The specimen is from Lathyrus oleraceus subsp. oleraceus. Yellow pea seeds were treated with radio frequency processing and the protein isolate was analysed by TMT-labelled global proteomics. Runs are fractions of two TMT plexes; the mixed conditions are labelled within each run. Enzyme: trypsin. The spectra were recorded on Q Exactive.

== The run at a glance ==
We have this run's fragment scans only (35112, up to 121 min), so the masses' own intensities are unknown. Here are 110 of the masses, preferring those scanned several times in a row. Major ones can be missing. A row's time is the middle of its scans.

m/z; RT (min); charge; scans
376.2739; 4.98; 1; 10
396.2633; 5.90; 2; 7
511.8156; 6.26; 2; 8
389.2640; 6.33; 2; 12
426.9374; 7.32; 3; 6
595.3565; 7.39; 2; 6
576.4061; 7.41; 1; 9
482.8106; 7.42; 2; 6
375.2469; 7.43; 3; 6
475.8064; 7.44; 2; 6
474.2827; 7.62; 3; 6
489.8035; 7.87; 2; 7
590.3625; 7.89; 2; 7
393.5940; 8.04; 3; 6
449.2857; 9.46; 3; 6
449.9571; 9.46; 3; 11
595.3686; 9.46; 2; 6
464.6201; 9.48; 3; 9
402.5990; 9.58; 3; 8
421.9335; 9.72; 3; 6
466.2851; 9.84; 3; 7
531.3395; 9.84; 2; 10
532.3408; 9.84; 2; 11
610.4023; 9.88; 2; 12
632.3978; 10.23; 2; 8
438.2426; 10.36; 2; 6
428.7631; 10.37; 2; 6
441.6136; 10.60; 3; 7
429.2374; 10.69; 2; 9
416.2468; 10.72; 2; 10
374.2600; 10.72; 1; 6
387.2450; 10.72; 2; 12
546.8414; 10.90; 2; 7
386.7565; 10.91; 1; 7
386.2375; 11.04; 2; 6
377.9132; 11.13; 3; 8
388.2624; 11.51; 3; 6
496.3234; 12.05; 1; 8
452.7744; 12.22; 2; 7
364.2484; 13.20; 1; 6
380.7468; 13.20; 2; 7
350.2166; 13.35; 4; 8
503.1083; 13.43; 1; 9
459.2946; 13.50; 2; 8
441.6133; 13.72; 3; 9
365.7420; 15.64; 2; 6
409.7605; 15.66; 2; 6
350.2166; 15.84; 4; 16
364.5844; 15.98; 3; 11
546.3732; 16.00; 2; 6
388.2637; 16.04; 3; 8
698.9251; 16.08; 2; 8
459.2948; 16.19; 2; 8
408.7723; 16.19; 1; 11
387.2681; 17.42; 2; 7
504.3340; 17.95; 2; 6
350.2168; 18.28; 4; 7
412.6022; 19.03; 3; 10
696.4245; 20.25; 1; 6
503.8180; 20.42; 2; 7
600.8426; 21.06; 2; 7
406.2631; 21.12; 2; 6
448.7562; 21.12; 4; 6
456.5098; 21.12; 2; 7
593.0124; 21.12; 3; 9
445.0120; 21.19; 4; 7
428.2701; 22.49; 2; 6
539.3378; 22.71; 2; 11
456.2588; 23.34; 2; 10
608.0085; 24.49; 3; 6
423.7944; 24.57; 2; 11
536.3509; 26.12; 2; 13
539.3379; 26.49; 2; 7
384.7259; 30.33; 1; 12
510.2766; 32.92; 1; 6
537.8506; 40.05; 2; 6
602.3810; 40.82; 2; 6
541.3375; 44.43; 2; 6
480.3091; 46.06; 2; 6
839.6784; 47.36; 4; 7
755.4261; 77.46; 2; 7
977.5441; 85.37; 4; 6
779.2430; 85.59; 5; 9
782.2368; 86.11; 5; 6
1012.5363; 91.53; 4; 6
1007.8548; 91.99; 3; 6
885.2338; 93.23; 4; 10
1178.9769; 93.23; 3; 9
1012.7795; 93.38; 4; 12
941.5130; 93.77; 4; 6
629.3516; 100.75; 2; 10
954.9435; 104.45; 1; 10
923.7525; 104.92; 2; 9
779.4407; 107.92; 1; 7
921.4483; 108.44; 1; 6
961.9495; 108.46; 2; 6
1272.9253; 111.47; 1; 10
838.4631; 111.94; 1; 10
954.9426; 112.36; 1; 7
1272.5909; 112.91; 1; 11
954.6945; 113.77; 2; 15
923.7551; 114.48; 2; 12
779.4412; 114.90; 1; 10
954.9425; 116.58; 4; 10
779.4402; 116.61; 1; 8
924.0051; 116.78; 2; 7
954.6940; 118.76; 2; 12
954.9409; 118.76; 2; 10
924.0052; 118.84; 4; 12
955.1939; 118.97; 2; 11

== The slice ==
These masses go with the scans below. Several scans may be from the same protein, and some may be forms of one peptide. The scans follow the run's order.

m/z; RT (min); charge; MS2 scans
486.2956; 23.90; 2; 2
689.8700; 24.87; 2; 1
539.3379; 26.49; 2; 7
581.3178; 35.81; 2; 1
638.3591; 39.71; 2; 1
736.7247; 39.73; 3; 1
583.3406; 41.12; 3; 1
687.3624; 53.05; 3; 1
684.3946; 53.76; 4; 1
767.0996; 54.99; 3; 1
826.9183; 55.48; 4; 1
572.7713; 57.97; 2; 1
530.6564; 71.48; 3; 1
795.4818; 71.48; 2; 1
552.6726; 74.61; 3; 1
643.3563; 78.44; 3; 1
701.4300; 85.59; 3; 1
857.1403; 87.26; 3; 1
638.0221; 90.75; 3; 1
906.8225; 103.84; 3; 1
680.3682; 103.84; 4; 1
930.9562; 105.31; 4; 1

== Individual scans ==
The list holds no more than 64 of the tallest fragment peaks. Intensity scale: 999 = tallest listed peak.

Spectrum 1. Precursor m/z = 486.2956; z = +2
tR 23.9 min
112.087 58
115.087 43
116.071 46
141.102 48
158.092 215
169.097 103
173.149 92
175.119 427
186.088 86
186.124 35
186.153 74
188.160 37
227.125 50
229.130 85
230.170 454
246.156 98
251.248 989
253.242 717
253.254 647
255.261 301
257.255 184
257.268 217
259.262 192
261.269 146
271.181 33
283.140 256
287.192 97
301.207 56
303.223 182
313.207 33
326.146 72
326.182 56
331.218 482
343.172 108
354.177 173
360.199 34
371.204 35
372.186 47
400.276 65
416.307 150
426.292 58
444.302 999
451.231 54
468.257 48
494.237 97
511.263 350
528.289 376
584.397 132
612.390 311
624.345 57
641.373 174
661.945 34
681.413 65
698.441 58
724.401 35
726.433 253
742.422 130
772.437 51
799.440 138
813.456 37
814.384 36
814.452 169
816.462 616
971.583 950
Peptide: (tmt)-TLPANAR - 99%
Peak labels: imm(R-NH3) at 112.087, y1-NH3 at 158.092, y1 at 175.119, y2-NH3 at 229.130, cleaved tag at 230.170, y2 at 246.156, internal PAN at 283.140, a1 at 303.223, b1 at 331.218, y3-NH3 at 343.172, internal PANA at 354.177, y3 at 360.199, a2 at 416.307, b2-H2O at 426.292, b2 at 444.302, y5-NH3 at 511.263, y5 at 528.289, a4 at 584.397, b4 at 612.390, y6-NH3 at 624.345, y6 at 641.373, a5 at 698.441, b5 at 726.433, p at 971.583

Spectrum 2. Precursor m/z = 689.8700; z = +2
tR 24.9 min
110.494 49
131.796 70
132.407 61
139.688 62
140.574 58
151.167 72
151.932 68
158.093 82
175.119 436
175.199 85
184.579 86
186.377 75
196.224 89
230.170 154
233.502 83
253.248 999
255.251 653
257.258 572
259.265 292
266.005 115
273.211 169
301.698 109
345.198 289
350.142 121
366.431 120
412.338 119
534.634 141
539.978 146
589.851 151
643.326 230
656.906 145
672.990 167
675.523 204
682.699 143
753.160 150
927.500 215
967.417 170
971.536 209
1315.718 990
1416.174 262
Peptide: unassigned

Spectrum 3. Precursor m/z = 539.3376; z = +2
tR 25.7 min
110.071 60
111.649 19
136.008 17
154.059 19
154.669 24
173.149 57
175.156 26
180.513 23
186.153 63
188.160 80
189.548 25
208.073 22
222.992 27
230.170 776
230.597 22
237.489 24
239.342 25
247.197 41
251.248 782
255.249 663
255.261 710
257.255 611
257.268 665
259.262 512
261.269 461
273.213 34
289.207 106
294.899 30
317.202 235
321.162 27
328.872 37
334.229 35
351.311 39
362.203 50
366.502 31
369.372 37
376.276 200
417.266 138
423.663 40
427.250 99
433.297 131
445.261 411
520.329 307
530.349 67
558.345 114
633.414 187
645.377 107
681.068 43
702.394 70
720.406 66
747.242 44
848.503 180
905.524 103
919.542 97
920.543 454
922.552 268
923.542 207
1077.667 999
Peptide: (tmt)-TGGLSGK(tmt) - 35%
Peak labels: cleaved tag at 230.170, y1 at 376.276, a3 at 417.266, b3-H2O at 427.250, y2 at 433.297, b3 at 445.261, y3 at 520.329, a4 at 530.349, b4 at 558.345, y4 at 633.414, b5 at 645.377, b6 at 702.394, p at 1077.667

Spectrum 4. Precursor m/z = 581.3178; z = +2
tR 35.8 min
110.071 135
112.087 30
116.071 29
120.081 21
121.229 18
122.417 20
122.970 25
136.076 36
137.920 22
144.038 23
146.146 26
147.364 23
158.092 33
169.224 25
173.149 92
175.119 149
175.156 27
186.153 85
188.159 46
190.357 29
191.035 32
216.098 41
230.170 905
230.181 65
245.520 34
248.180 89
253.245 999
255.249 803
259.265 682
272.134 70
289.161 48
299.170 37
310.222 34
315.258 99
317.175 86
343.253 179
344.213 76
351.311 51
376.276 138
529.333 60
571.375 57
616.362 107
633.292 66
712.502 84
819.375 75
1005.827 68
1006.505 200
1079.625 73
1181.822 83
Peptide: (tmt)-LWSQENR - 80%
Peak labels: imm(R-NH3) at 112.087, y1-NH3 at 158.092, y1 at 175.119, cleaved tag at 230.170, y2-NH3 at 272.134, y2 at 289.161, a1 at 315.258, b1 at 343.253, b2 at 529.333, b3 at 616.362, y5 at 633.292, y6 at 819.375

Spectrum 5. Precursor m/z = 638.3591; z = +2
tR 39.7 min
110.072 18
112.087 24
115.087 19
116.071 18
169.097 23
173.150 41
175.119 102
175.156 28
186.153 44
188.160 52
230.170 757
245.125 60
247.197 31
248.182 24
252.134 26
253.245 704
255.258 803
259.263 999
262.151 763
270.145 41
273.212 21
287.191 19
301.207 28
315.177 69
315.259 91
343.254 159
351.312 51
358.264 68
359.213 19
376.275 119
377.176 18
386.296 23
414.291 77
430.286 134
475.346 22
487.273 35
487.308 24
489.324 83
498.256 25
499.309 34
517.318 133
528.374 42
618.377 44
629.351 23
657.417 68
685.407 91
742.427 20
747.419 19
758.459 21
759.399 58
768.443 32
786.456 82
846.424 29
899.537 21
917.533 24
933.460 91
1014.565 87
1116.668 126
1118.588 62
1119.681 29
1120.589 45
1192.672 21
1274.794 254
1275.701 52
Peptide: unidentified

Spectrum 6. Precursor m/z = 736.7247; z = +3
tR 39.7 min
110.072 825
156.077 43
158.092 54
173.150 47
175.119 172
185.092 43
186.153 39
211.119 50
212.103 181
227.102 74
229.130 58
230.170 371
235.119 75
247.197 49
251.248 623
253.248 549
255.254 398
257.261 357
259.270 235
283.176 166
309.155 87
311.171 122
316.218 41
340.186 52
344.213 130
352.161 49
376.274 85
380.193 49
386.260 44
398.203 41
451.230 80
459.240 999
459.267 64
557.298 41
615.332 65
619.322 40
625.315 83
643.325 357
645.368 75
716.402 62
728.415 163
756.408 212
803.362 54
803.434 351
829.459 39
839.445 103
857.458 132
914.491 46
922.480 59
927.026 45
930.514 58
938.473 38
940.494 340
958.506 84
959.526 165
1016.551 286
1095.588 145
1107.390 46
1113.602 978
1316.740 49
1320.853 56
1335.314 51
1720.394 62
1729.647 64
Peptide: (tmt)-NDPSLTTHPGGVSASVAAAAR - 99%
Peak labels: imm(H) at 110.072, y1-NH3 at 158.092, y1 at 175.119, internal PS at 185.092, internal PGG at 212.103, y2-NH3 at 229.130, cleaved tag at 230.170, internal HP at 235.119, internal PGGV at 311.171, a1 at 316.218, b1 at 344.213, internal PGGVS at 398.203, b2 at 459.240, y5 at 459.267, a4 at 615.332, b4 at 643.325, y7 at 645.368, y8 at 716.402, a5 at 728.415, b5 at 756.408, y9 at 803.434, a6 at 829.459, b6-H2O at 839.445, b6 at 857.458, a7 at 930.514, b7-H2O at 940.494, b7 at 958.506, y11 at 959.526, y12 at 1016.551, y13-H2O at 1095.588, y13 at 1113.602

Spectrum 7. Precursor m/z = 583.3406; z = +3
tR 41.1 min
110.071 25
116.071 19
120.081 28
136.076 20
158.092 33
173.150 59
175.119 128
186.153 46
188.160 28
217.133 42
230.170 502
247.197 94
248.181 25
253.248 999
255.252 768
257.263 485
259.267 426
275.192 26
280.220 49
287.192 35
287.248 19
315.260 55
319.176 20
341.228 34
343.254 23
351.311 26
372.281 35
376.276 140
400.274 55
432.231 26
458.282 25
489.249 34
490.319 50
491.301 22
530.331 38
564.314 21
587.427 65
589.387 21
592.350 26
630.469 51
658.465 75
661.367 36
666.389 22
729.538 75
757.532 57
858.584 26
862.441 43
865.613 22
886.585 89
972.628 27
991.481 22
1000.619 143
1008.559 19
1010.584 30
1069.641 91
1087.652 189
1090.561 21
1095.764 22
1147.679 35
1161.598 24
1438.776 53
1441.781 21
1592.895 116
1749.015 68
Peptide: (tmt)-K(tmt)AVENSPFLER - 99%
Peak labels: imm(F) at 120.081, y1-NH3 at 158.092, y1 at 175.119, cleaved tag at 230.170, y4 at 564.314, b1 at 587.427, a2 at 630.469, b2 at 658.465, y5 at 661.367, b8^2 at 666.389, a3 at 729.538, b3 at 757.532, y7 at 862.441, a5 at 972.628, y8 at 991.481, b5 at 1000.619, b6-H2O at 1069.641, b6 at 1087.652, y9 at 1090.561, y10 at 1161.598

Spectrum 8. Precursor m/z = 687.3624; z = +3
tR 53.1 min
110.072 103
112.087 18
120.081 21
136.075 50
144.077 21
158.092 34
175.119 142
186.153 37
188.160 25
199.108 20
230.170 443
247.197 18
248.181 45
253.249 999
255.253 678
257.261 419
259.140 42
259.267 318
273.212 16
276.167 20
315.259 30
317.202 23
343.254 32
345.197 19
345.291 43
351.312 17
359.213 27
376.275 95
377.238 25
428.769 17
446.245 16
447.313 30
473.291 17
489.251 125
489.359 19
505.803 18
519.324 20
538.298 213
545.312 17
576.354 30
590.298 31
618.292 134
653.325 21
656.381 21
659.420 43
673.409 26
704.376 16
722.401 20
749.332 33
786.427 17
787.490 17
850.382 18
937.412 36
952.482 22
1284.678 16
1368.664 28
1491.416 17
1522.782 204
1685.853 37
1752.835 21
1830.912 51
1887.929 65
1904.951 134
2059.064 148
Peptide: (tmt)-SGDEMTSLK(tmt)DYVTR - 99%
Peak labels: imm(R-NH3) at 112.087, imm(Y) at 136.075, y1-NH3 at 158.092, y1 at 175.119, cleaved tag at 230.170, y2-NH3 at 259.140, y2 at 276.167, b1 at 317.202, b3 at 489.251, y4 at 538.298, a4 at 590.298, b4 at 618.292, y5 at 653.325, y9^2 at 656.381, internal SLK(tmt)D at 673.409, b9^2 at 704.376, b5 at 749.332, y11^2 at 786.427, b6 at 850.382, b7 at 937.412, b10 at 1522.782, b11 at 1685.853

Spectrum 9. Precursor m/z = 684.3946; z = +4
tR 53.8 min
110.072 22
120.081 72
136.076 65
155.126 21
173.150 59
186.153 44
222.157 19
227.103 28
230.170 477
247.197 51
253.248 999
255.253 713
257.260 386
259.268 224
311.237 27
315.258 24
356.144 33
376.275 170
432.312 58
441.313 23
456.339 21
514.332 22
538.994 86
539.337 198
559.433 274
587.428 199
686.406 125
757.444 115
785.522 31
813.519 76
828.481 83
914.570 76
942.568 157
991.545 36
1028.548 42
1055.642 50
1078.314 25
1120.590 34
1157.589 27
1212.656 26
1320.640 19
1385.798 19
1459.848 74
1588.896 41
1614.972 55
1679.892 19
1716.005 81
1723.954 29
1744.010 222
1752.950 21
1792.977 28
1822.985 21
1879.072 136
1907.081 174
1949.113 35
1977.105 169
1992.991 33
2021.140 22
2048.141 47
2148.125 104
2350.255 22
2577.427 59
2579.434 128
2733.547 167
Peptide: (tmt)-K(tmt)PEEISK(tmt)DEYAAFYK(tmt) - 99%
Peak labels: imm(F) at 120.081, imm(Y) at 136.076, cleaved tag at 230.170, internal PEE at 356.144, y1 at 376.275, b8^3 at 538.994, y2 at 539.337, a1 at 559.433, b1 at 587.428, y3 at 686.406, y4 at 757.444, a3 at 785.522, b3 at 813.519, y5 at 828.481, a4 at 914.570, b4 at 942.568, y6 at 991.545, b5 at 1055.642, y7 at 1120.590, b8 at 1614.972, y10 at 1679.892, a9 at 1716.005, b9 at 1744.010, y11 at 1792.977, a10 at 1879.072, b10 at 1907.081, y14 at 2148.125

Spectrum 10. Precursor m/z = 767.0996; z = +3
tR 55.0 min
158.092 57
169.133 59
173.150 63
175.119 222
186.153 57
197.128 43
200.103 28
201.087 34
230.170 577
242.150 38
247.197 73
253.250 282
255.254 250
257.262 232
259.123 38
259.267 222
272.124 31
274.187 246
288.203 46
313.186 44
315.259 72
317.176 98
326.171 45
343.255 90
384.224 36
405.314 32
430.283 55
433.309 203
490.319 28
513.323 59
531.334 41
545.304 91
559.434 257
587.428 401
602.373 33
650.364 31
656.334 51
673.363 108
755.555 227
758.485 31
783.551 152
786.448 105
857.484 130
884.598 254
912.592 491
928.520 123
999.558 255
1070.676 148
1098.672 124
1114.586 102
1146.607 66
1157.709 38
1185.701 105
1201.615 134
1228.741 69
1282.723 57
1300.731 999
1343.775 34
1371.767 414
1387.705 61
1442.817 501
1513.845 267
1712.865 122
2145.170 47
Peptide: (tmt)-K(tmt)PVEWSDAAAIQAAEVR - 99%
Peak labels: y1-NH3 at 158.092, internal PV-CO at 169.133, y1 at 175.119, internal PV at 197.128, internal QA at 200.103, internal AE at 201.087, cleaved tag at 230.170, internal IQ at 242.150, internal AAE at 272.124, y2 at 274.187, internal AIQ at 313.186, internal PVE at 326.171, internal AAIQ at 384.224, y5 at 545.304, a1 at 559.434, b1 at 587.428, y6-NH3 at 656.334, y6 at 673.363, a3 at 755.555, b3 at 783.551, y7 at 786.448, y8 at 857.484, a4 at 884.598, b4 at 912.592, y9 at 928.520, y10 at 999.558, a5 at 1070.676, b5 at 1098.672, y11 at 1114.586, a6 at 1157.709, b6 at 1185.701, y12 at 1201.615, b7-H2O at 1282.723, b7 at 1300.731, a8 at 1343.775, b8 at 1371.767, y13 at 1387.705, b9 at 1442.817, b10 at 1513.845, y16 at 1712.865

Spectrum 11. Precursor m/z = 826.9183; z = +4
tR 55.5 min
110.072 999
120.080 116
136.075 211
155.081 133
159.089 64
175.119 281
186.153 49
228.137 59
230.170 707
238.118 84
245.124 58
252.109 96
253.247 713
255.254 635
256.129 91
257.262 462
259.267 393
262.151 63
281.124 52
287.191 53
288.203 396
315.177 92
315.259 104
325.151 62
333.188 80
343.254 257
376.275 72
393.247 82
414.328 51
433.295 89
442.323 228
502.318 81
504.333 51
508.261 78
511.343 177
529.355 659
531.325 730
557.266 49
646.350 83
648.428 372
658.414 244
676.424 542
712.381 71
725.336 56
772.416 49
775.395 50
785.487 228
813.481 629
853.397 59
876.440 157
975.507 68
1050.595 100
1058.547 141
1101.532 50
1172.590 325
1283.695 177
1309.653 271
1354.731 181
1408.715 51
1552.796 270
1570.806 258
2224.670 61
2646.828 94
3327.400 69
Peptide: (tmt)-LVSFHPGTSAGASEVYVHNM(ox)VTEDGLVSR - 99%
Peak labels: imm(H) at 110.072, imm(F) at 120.080, imm(Y) at 136.075, internal PG at 155.081, y1 at 175.119, cleaved tag at 230.170, internal PGT-H2O at 238.118, y2-NH3 at 245.124, internal HN at 252.109, internal PGT at 256.129, y2 at 262.151, a1 at 315.259, b1 at 343.254, a2 at 414.328, b2 at 442.323, b3-H2O at 511.343, b3 at 529.355, y5 at 531.325, y6 at 646.350, a4 at 648.428, b4-H2O at 658.414, b4 at 676.424, b13-H2O^2 at 712.381, y7 at 775.395, a5 at 785.487, b5 at 813.481, y8 at 876.440, y9 at 975.507, b8-H2O at 1050.595, y10-CH4SO at 1058.547, y11-CH4SO at 1172.590, b11 at 1283.695, y12-CH4SO at 1309.653, b12 at 1354.731, y13-CH4SO at 1408.715, b14-H2O at 1552.796, b14 at 1570.806

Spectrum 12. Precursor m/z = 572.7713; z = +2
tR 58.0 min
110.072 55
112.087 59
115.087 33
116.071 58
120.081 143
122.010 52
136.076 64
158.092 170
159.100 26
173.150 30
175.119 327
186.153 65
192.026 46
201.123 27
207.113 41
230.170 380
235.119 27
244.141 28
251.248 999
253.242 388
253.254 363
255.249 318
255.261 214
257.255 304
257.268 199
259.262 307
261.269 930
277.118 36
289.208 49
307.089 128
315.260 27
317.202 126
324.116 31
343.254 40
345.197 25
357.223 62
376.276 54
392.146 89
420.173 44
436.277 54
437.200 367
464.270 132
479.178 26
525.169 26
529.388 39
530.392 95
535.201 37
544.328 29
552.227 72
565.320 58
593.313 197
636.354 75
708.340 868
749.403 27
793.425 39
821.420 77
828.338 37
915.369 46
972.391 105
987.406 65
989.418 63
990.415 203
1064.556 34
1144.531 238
Peptide: [+229.1629]-SFEDLC[+45.9877]R - 90%
Peak labels: imm(R-NH3) at 112.087, imm(F) at 120.081, y1-NH3 at 158.092, y1 at 175.119, cleaved tag at 230.170, a1 at 289.208, y2-NH3 at 307.089, b1 at 317.202, y2 at 324.116, internal FED at 392.146, y3-NH3 at 420.173, a2 at 436.277, y3 at 437.200, b2 at 464.270, y4-NH3 at 535.201, y4 at 552.227, a3 at 565.320, b3 at 593.313, b4 at 708.340, a5 at 793.425, b5 at 821.420, y6 at 828.338, p at 1144.531

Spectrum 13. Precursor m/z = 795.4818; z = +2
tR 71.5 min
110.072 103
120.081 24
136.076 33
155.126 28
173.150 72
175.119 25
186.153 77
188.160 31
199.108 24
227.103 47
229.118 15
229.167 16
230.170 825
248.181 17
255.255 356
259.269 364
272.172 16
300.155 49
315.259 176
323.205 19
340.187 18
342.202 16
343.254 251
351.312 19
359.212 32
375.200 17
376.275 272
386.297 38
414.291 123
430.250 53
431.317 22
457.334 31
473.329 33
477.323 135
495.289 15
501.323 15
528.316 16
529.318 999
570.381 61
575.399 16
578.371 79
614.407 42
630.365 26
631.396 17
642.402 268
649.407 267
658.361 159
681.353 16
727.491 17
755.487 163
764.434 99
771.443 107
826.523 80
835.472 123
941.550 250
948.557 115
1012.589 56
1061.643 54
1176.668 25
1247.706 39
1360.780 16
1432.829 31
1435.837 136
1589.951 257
Peptide: (tmt)-LADILADATTK(tmt) - 99%
Peak labels: internal DI at 229.118, cleaved tag at 230.170, internal ADI at 300.155, a1 at 315.259, internal DIL at 342.202, b1 at 343.254, y1 at 376.275, a2 at 386.297, b2 at 414.291, y2 at 477.323, a3 at 501.323, b3 at 529.318, y3 at 578.371, a4 at 614.407, y4-H2O at 631.396, b4 at 642.402, y4 at 649.407, a5 at 727.491, b5 at 755.487, y5 at 764.434, b6 at 826.523, y6 at 835.472, b7 at 941.550, y7 at 948.557, b8 at 1012.589, y8 at 1061.643, y9 at 1176.668, y10 at 1247.706, p at 1589.951

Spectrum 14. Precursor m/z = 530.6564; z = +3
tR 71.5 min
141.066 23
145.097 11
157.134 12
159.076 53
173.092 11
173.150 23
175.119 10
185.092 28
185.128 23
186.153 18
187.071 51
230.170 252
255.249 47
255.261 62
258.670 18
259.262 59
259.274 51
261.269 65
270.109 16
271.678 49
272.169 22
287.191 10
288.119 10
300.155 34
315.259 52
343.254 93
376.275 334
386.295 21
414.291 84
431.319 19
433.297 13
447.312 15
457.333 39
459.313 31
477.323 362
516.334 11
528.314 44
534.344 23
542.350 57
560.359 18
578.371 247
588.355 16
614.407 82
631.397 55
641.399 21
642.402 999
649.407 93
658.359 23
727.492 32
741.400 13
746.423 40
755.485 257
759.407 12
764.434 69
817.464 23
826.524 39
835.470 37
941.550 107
Same neutral mass as scan 13, in a different charge state and at about the same time. The peaks in common include that scan's b6, b7, y1, y2, y3, y4, y5 and y6.
Peptide: (tmt)-LADILADATTK(tmt) - 99%
Peak labels: internal AT-CO at 145.097, internal LA-CO at 157.134, internal AD-CO at 159.076, internal AT at 173.092, internal LA at 185.128, internal AD at 187.071, cleaved tag at 230.170, internal DAT-H2O at 270.109, internal DAT at 288.119, internal ADI at 300.155, a1 at 315.259, b1 at 343.254, y1 at 376.275, a2 at 386.295, b2 at 414.291, y2-H2O at 459.313, y2 at 477.323, y3-H2O at 560.359, y3 at 578.371, a4 at 614.407, y4-H2O at 631.397, b4 at 642.402, y4 at 649.407, a5 at 727.492, y5-H2O at 746.423, b5 at 755.485, y5 at 764.434, y6-H2O at 817.464, b6 at 826.524, y6 at 835.470, b7 at 941.550

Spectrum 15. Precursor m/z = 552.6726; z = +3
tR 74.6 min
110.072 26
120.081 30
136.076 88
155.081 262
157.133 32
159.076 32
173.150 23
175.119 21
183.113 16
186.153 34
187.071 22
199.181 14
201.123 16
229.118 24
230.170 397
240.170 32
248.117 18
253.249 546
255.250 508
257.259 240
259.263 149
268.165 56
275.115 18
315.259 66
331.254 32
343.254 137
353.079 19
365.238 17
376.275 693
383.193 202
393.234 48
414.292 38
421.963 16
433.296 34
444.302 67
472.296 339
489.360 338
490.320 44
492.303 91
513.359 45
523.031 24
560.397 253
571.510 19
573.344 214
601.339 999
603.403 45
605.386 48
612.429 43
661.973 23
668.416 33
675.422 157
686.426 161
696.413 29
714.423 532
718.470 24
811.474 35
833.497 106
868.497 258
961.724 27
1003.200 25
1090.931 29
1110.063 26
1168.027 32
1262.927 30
Peptide: (tmt)-LEELPGLDALK(tmt) - 99%
Peak labels: internal PG at 155.081, internal DA-CO at 159.076, internal DA at 187.071, internal LD-CO at 201.123, internal LD at 229.118, cleaved tag at 230.170, internal LPG at 268.165, a1 at 315.259, b1 at 343.254, y1 at 376.275, internal PGLD at 383.193, a2 at 444.302, b2 at 472.296, y2 at 489.360, y3 at 560.397, a3 at 573.344, b3 at 601.339, y4 at 675.422, a4 at 686.426, b4-H2O at 696.413, b4 at 714.423, b5 at 811.474, b6 at 868.497

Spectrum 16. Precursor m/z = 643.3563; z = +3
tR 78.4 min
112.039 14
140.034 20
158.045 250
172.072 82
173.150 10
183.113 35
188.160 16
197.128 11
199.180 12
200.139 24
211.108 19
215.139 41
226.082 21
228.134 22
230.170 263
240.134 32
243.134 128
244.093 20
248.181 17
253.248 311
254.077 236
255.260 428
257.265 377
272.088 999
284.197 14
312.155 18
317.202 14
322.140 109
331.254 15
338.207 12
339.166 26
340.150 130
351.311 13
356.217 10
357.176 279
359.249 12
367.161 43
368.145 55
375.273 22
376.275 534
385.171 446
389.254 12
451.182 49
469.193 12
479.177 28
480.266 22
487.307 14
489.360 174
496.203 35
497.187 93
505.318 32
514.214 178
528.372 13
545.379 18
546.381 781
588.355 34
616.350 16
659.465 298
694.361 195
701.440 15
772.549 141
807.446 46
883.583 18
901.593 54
Peptide: (tmt)-SYVDLLQDLM(ox)EK(tmt) - 90%
Peak labels: cleaved tag at 230.170, b1 at 317.202, y1-NH3 at 359.249, y1 at 376.275, b2 at 480.266, y2-H2O at 487.307, y2 at 505.318, y3-CH4SO at 588.355, b4 at 694.361, y4-CH4SO at 701.440, b5 at 807.446

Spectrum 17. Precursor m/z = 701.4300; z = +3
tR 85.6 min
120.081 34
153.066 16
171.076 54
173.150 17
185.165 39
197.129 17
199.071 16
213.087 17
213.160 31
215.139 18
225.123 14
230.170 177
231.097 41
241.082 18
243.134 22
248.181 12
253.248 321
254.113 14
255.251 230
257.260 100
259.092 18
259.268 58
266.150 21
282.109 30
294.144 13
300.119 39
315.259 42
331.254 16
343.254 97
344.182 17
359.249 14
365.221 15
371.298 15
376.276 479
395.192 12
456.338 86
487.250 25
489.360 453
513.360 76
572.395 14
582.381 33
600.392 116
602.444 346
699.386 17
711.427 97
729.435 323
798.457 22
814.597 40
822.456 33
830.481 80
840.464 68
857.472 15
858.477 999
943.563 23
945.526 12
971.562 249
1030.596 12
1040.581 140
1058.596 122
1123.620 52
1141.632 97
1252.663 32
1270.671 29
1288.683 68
Peptide: (tmt)-LLGSEELSTELVILK(tmt) - 99%
Peak labels: internal LV-CO at 185.165, internal TE-H2O at 213.087, internal LV at 213.160, internal EL-CO at 215.139, internal EL-H2O at 225.123, cleaved tag at 230.170, internal TE at 231.097, internal EE-H2O at 241.082, internal EL at 243.134, internal EE at 259.092, a1 at 315.259, b1 at 343.254, internal TEL at 344.182, y1-NH3 at 359.249, y1 at 376.276, b2 at 456.338, y2 at 489.360, b3 at 513.360, a4 at 572.395, b4-H2O at 582.381, b4 at 600.392, y3 at 602.444, b5-H2O at 711.427, b5 at 729.435, y5 at 814.597, a6 at 830.481, b6-H2O at 840.464, b6 at 858.477, a7 at 943.563, b7 at 971.562, a8 at 1030.596, b8-H2O at 1040.581, b8 at 1058.596, b9-H2O at 1141.632, b10-H2O at 1270.671, b10 at 1288.683

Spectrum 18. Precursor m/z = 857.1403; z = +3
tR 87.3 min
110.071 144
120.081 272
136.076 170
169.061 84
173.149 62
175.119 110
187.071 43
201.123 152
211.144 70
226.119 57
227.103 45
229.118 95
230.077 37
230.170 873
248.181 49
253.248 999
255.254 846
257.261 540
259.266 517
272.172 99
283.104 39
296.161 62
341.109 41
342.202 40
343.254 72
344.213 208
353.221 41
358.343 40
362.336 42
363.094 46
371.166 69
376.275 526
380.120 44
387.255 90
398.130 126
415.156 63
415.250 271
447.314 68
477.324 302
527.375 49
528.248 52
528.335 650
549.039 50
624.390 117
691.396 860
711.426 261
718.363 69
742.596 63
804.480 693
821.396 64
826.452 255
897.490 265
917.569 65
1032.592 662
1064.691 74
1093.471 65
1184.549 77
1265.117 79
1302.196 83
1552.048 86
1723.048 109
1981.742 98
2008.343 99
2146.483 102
Peptide: (tmt)-NALYLIDIGQNDLADSFTK(tmt) - 99%
Peak labels: imm(F) at 120.081, imm(Y) at 136.076, internal AD at 187.071, internal ID-CO at 201.123, internal ID at 229.118, internal ND at 230.077, cleaved tag at 230.170, internal LID at 342.202, b1 at 344.213, y1 at 376.275, a2 at 387.255, internal GQND at 415.156, b2 at 415.250, y2 at 477.324, b3 at 528.335, y3 at 624.390, b4 at 691.396, y4 at 711.426, b5 at 804.480, y5 at 826.452, y6 at 897.490, b6 at 917.569, b7 at 1032.592

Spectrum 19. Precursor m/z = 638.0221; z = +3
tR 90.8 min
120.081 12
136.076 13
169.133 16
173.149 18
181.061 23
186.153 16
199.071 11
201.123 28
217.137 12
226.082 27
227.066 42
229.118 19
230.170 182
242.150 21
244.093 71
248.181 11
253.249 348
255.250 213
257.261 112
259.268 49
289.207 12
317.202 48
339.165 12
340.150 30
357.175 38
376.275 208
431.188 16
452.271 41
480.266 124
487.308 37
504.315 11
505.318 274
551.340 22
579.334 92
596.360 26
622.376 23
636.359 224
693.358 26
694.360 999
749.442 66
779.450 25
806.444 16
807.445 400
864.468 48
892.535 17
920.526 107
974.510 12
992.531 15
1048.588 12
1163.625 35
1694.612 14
Against scan 16, this peptide measures about 16.00 Da lighter. The peaks in common include scan 16's b1, b2, b4, b5, y1 and y2.
Peptide: (tmt)-SYVDLLQDLMEK(tmt) - 99%
Peak labels: imm(Y) at 136.076, internal DL-CO at 201.123, internal DL at 229.118, cleaved tag at 230.170, internal LQ at 242.150, internal QD at 244.093, a1 at 289.207, b1 at 317.202, internal LQD at 357.175, y1 at 376.275, a2 at 452.271, b2 at 480.266, y2-H2O at 487.308, y2 at 505.318, a3 at 551.340, b3 at 579.334, y3 at 636.359, b4 at 694.360, y4 at 749.442, a5 at 779.450, b5 at 807.445, y5 at 864.468, a6 at 892.535, b6 at 920.526, y6-H2O at 974.510, y6 at 992.531, b7 at 1048.588, b8 at 1163.625

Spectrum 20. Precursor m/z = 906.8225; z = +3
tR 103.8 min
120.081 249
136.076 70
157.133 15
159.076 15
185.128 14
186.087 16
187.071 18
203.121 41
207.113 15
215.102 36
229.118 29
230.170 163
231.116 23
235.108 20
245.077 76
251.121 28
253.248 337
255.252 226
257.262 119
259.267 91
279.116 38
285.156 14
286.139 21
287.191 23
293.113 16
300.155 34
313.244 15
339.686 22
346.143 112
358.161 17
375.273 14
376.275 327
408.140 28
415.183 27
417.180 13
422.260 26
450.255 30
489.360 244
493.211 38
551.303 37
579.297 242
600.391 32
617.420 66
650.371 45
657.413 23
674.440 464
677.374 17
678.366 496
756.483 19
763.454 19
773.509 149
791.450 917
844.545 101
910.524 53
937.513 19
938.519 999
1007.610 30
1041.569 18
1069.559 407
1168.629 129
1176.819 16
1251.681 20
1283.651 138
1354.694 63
Peptide: (tmt)-GYEVLFMVDAIDEYAVGQLK(tmt) - 99%
Peak labels: imm(F) at 120.081, imm(Y) at 136.076, internal AI-CO at 157.133, internal DA-CO at 159.076, internal AI at 185.128, internal GQ at 186.087, internal DA at 187.071, internal MV-CO at 203.121, internal YA-CO at 207.113, internal VD at 215.102, internal EV at 229.118, cleaved tag at 230.170, internal MV at 231.116, internal YA at 235.108, internal DE at 245.077, internal FM-CO at 251.121, internal FM at 279.116, internal VGQ at 285.156, internal VDA at 286.139, b1 at 287.191, internal YE at 293.113, internal DAI at 300.155, internal MVD at 346.143, internal IDE at 358.161, y1 at 376.275, internal DEY at 408.140, internal DAID at 415.183, internal MVDA at 417.180, a2 at 422.260, b2 at 450.255, y2 at 489.360, internal FMVD at 493.211, a3 at 551.303, b3 at 579.297, y3-NH3 at 600.391, y3 at 617.420, a4 at 650.371, y4-NH3 at 657.413, y4 at 674.440, b4 at 678.366, y5-NH3 at 756.483, a5 at 763.454, y5 at 773.509, b5 at 791.450, y6 at 844.545, a6 at 910.524, b6 at 938.519, y7 at 1007.610, a7 at 1041.569, b7 at 1069.559, b8 at 1168.629, y9 at 1251.681, b9 at 1283.651, b10 at 1354.694

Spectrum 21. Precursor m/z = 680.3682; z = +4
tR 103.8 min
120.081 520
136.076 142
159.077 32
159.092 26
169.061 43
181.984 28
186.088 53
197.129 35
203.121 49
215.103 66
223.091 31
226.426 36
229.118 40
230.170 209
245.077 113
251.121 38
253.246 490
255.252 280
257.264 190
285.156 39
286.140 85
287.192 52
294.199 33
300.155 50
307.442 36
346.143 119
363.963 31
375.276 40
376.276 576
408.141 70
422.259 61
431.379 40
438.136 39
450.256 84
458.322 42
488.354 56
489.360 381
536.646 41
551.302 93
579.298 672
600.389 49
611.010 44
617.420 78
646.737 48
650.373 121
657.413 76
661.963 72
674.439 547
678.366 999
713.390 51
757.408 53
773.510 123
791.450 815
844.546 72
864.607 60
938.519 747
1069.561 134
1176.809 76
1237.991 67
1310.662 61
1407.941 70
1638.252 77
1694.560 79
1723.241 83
Same neutral mass as scan 20, at another charge and at about the same time. The peaks in common include scan 20's b6, b7, y1, y2, y3, y4, y5 and y6.
Peptide: (tmt)-GYEVLFMVDAIDEYAVGQLK(tmt) - 99%
Peak labels: imm(F) at 120.081, imm(Y) at 136.076, internal GQ at 186.088, internal VD at 215.103, internal EV at 229.118, cleaved tag at 230.170, internal DE at 245.077, internal VGQ at 285.156, internal VDA at 286.140, b1 at 287.192, internal DAI at 300.155, internal MVD at 346.143, y1 at 376.276, internal DEY at 408.141, a2 at 422.259, b2 at 450.256, y2 at 489.360, a3 at 551.302, b3 at 579.298, y3-NH3 at 600.389, y3 at 617.420, a4 at 650.373, y4-NH3 at 657.413, y4 at 674.439, b4 at 678.366, y5 at 773.510, b5 at 791.450, y6 at 844.546, b6 at 938.519, b7 at 1069.561

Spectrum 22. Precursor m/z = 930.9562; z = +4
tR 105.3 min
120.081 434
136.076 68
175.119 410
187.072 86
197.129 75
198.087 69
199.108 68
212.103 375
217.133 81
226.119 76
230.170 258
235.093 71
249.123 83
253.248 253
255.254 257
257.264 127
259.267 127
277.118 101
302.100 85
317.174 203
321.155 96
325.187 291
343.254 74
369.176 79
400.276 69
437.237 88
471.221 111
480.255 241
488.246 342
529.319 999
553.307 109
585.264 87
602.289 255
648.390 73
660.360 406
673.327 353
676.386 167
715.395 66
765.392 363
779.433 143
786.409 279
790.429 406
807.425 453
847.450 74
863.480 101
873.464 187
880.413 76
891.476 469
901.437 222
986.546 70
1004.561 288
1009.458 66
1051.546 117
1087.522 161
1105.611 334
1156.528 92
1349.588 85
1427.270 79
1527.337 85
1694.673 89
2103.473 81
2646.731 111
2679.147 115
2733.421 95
Peptide: [+229.1629]-GLEFNTITPNLLASGAEDGEIC[+45.9877]IWDLANPSER - 90%
Peak labels: imm(F) at 120.081, y1 at 175.119, internal GE at 187.072, internal TP at 199.108, internal PN at 212.103, cleaved tag at 230.170, internal EF-CO at 249.123, internal EF at 277.118, internal EDG at 302.100, internal PNL at 325.187, b2 at 400.276, y4-NH3 at 471.221, y4 at 488.246, b3 at 529.319, y5-NH3 at 585.264, y5 at 602.289, a4 at 648.390, y6 at 673.327, b4 at 676.386, y7 at 786.409, b5 at 790.429, a6 at 863.480, b6-H2O at 873.464, b6 at 891.476, y8 at 901.437, b7-H2O at 986.546, b7 at 1004.561, y9 at 1087.522, b8 at 1105.611, y11 at 1349.588

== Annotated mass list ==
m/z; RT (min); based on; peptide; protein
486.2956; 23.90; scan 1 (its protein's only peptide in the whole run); (tmt)-TLPANAR; DUF7733 domain-containing protein (A0A9D4WNB4) (rests on one peptide)
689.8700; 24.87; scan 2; no label; -
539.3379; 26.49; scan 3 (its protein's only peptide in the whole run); (tmt)-TGGLSGK(tmt) (only a guess); Uncharacterized protein (A0A9D4WSH9), if the peptide is right (rests on one peptide)
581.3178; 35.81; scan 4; (tmt)-LWSQENR (uncertain); Phospholipase A-2-activating protein (A0A9D4ZXX3), if the peptide is right
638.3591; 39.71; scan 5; no label; -
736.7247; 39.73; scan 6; (tmt)-NDPSLTTHPGGVSASVAAAAR; SMP domain-containing protein (A0A9D5A5J4)
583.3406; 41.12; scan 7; (tmt)-K(tmt)AVENSPFLER; Heat shock protein 83 (A0A9D4Y1D3)
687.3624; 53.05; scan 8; (tmt)-SGDEMTSLK(tmt)DYVTR; Heat shock protein 83 (A0A9D4Y1D3)
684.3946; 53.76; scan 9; (tmt)-K(tmt)PEEISK(tmt)DEYAAFYK(tmt); Heat shock protein 83 (A0A9D4Y1D3)
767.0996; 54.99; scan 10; (tmt)-K(tmt)PVEWSDAAAIQAAEVR; SMP domain-containing protein (A0A9D5A5J4)
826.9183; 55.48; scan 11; (tmt)-LVSFHPGTSAGASEVYVHNM(ox)VTEDGLVSR; Protein transport protein Sec31B (A0A9D4ZXQ5)
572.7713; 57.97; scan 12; [+229.1629]-SFEDLC[+45.9877]R; Heat shock protein 83 (A0A9D4Y1D3)
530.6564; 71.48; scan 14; (tmt)-LADILADATTK(tmt); SMP domain-containing protein (A0A9D5A5J4)
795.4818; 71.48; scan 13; (tmt)-LADILADATTK(tmt); SMP domain-containing protein (A0A9D5A5J4)
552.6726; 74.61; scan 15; (tmt)-LEELPGLDALK(tmt); Phospholipase A-2-activating protein (A0A9D4ZXX3)
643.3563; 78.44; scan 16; (tmt)-SYVDLLQDLM(ox)EK(tmt); Protein transport protein Sec31B (A0A9D4ZXQ5)
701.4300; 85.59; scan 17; (tmt)-LLGSEELSTELVILK(tmt); Protein transport protein Sec31B (A0A9D4ZXQ5)
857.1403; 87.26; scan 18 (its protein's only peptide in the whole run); (tmt)-NALYLIDIGQNDLADSFTK(tmt); Uncharacterized protein (A0A9D4XR52) (rests on one peptide)
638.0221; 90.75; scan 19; (tmt)-SYVDLLQDLMEK(tmt); Protein transport protein Sec31B (A0A9D4ZXQ5)
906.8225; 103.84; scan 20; (tmt)-GYEVLFMVDAIDEYAVGQLK(tmt); Heat shock protein 83 (A0A9D4Y1D3)
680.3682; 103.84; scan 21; (tmt)-GYEVLFMVDAIDEYAVGQLK(tmt); Heat shock protein 83 (A0A9D4Y1D3)
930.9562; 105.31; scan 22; [+229.1629]-GLEFNTITPNLLASGAEDGEIC[+45.9877]IWDLANPSER; Protein transport protein Sec31B (A0A9D4ZXQ5)

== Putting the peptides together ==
- Scans 6, 10, 13 and 14: 3 peptides of SMP domain-containing protein (KIW84_063984, A0A9D5A5J4). These scans cover residues 155-171, 206-216 and 238-258 of its 265 residues.
- Scans 7, 8, 9, 12, 20 and 21: 5 peptides of Heat shock protein 83 (KIW84_033455, A0A9D4Y1D3). These scans cover residues 270-284, 440-453, 470-480, 485-504 and 538-544 of its 698 residues.
- Scans 11, 16, 17, 19 and 22: 4 peptides of Protein transport protein Sec31B (KIW84_075147, A0A9D4ZXQ5). These scans cover residues 127-158, 374-402, 702-713 and 756-770 of its 1120 residues.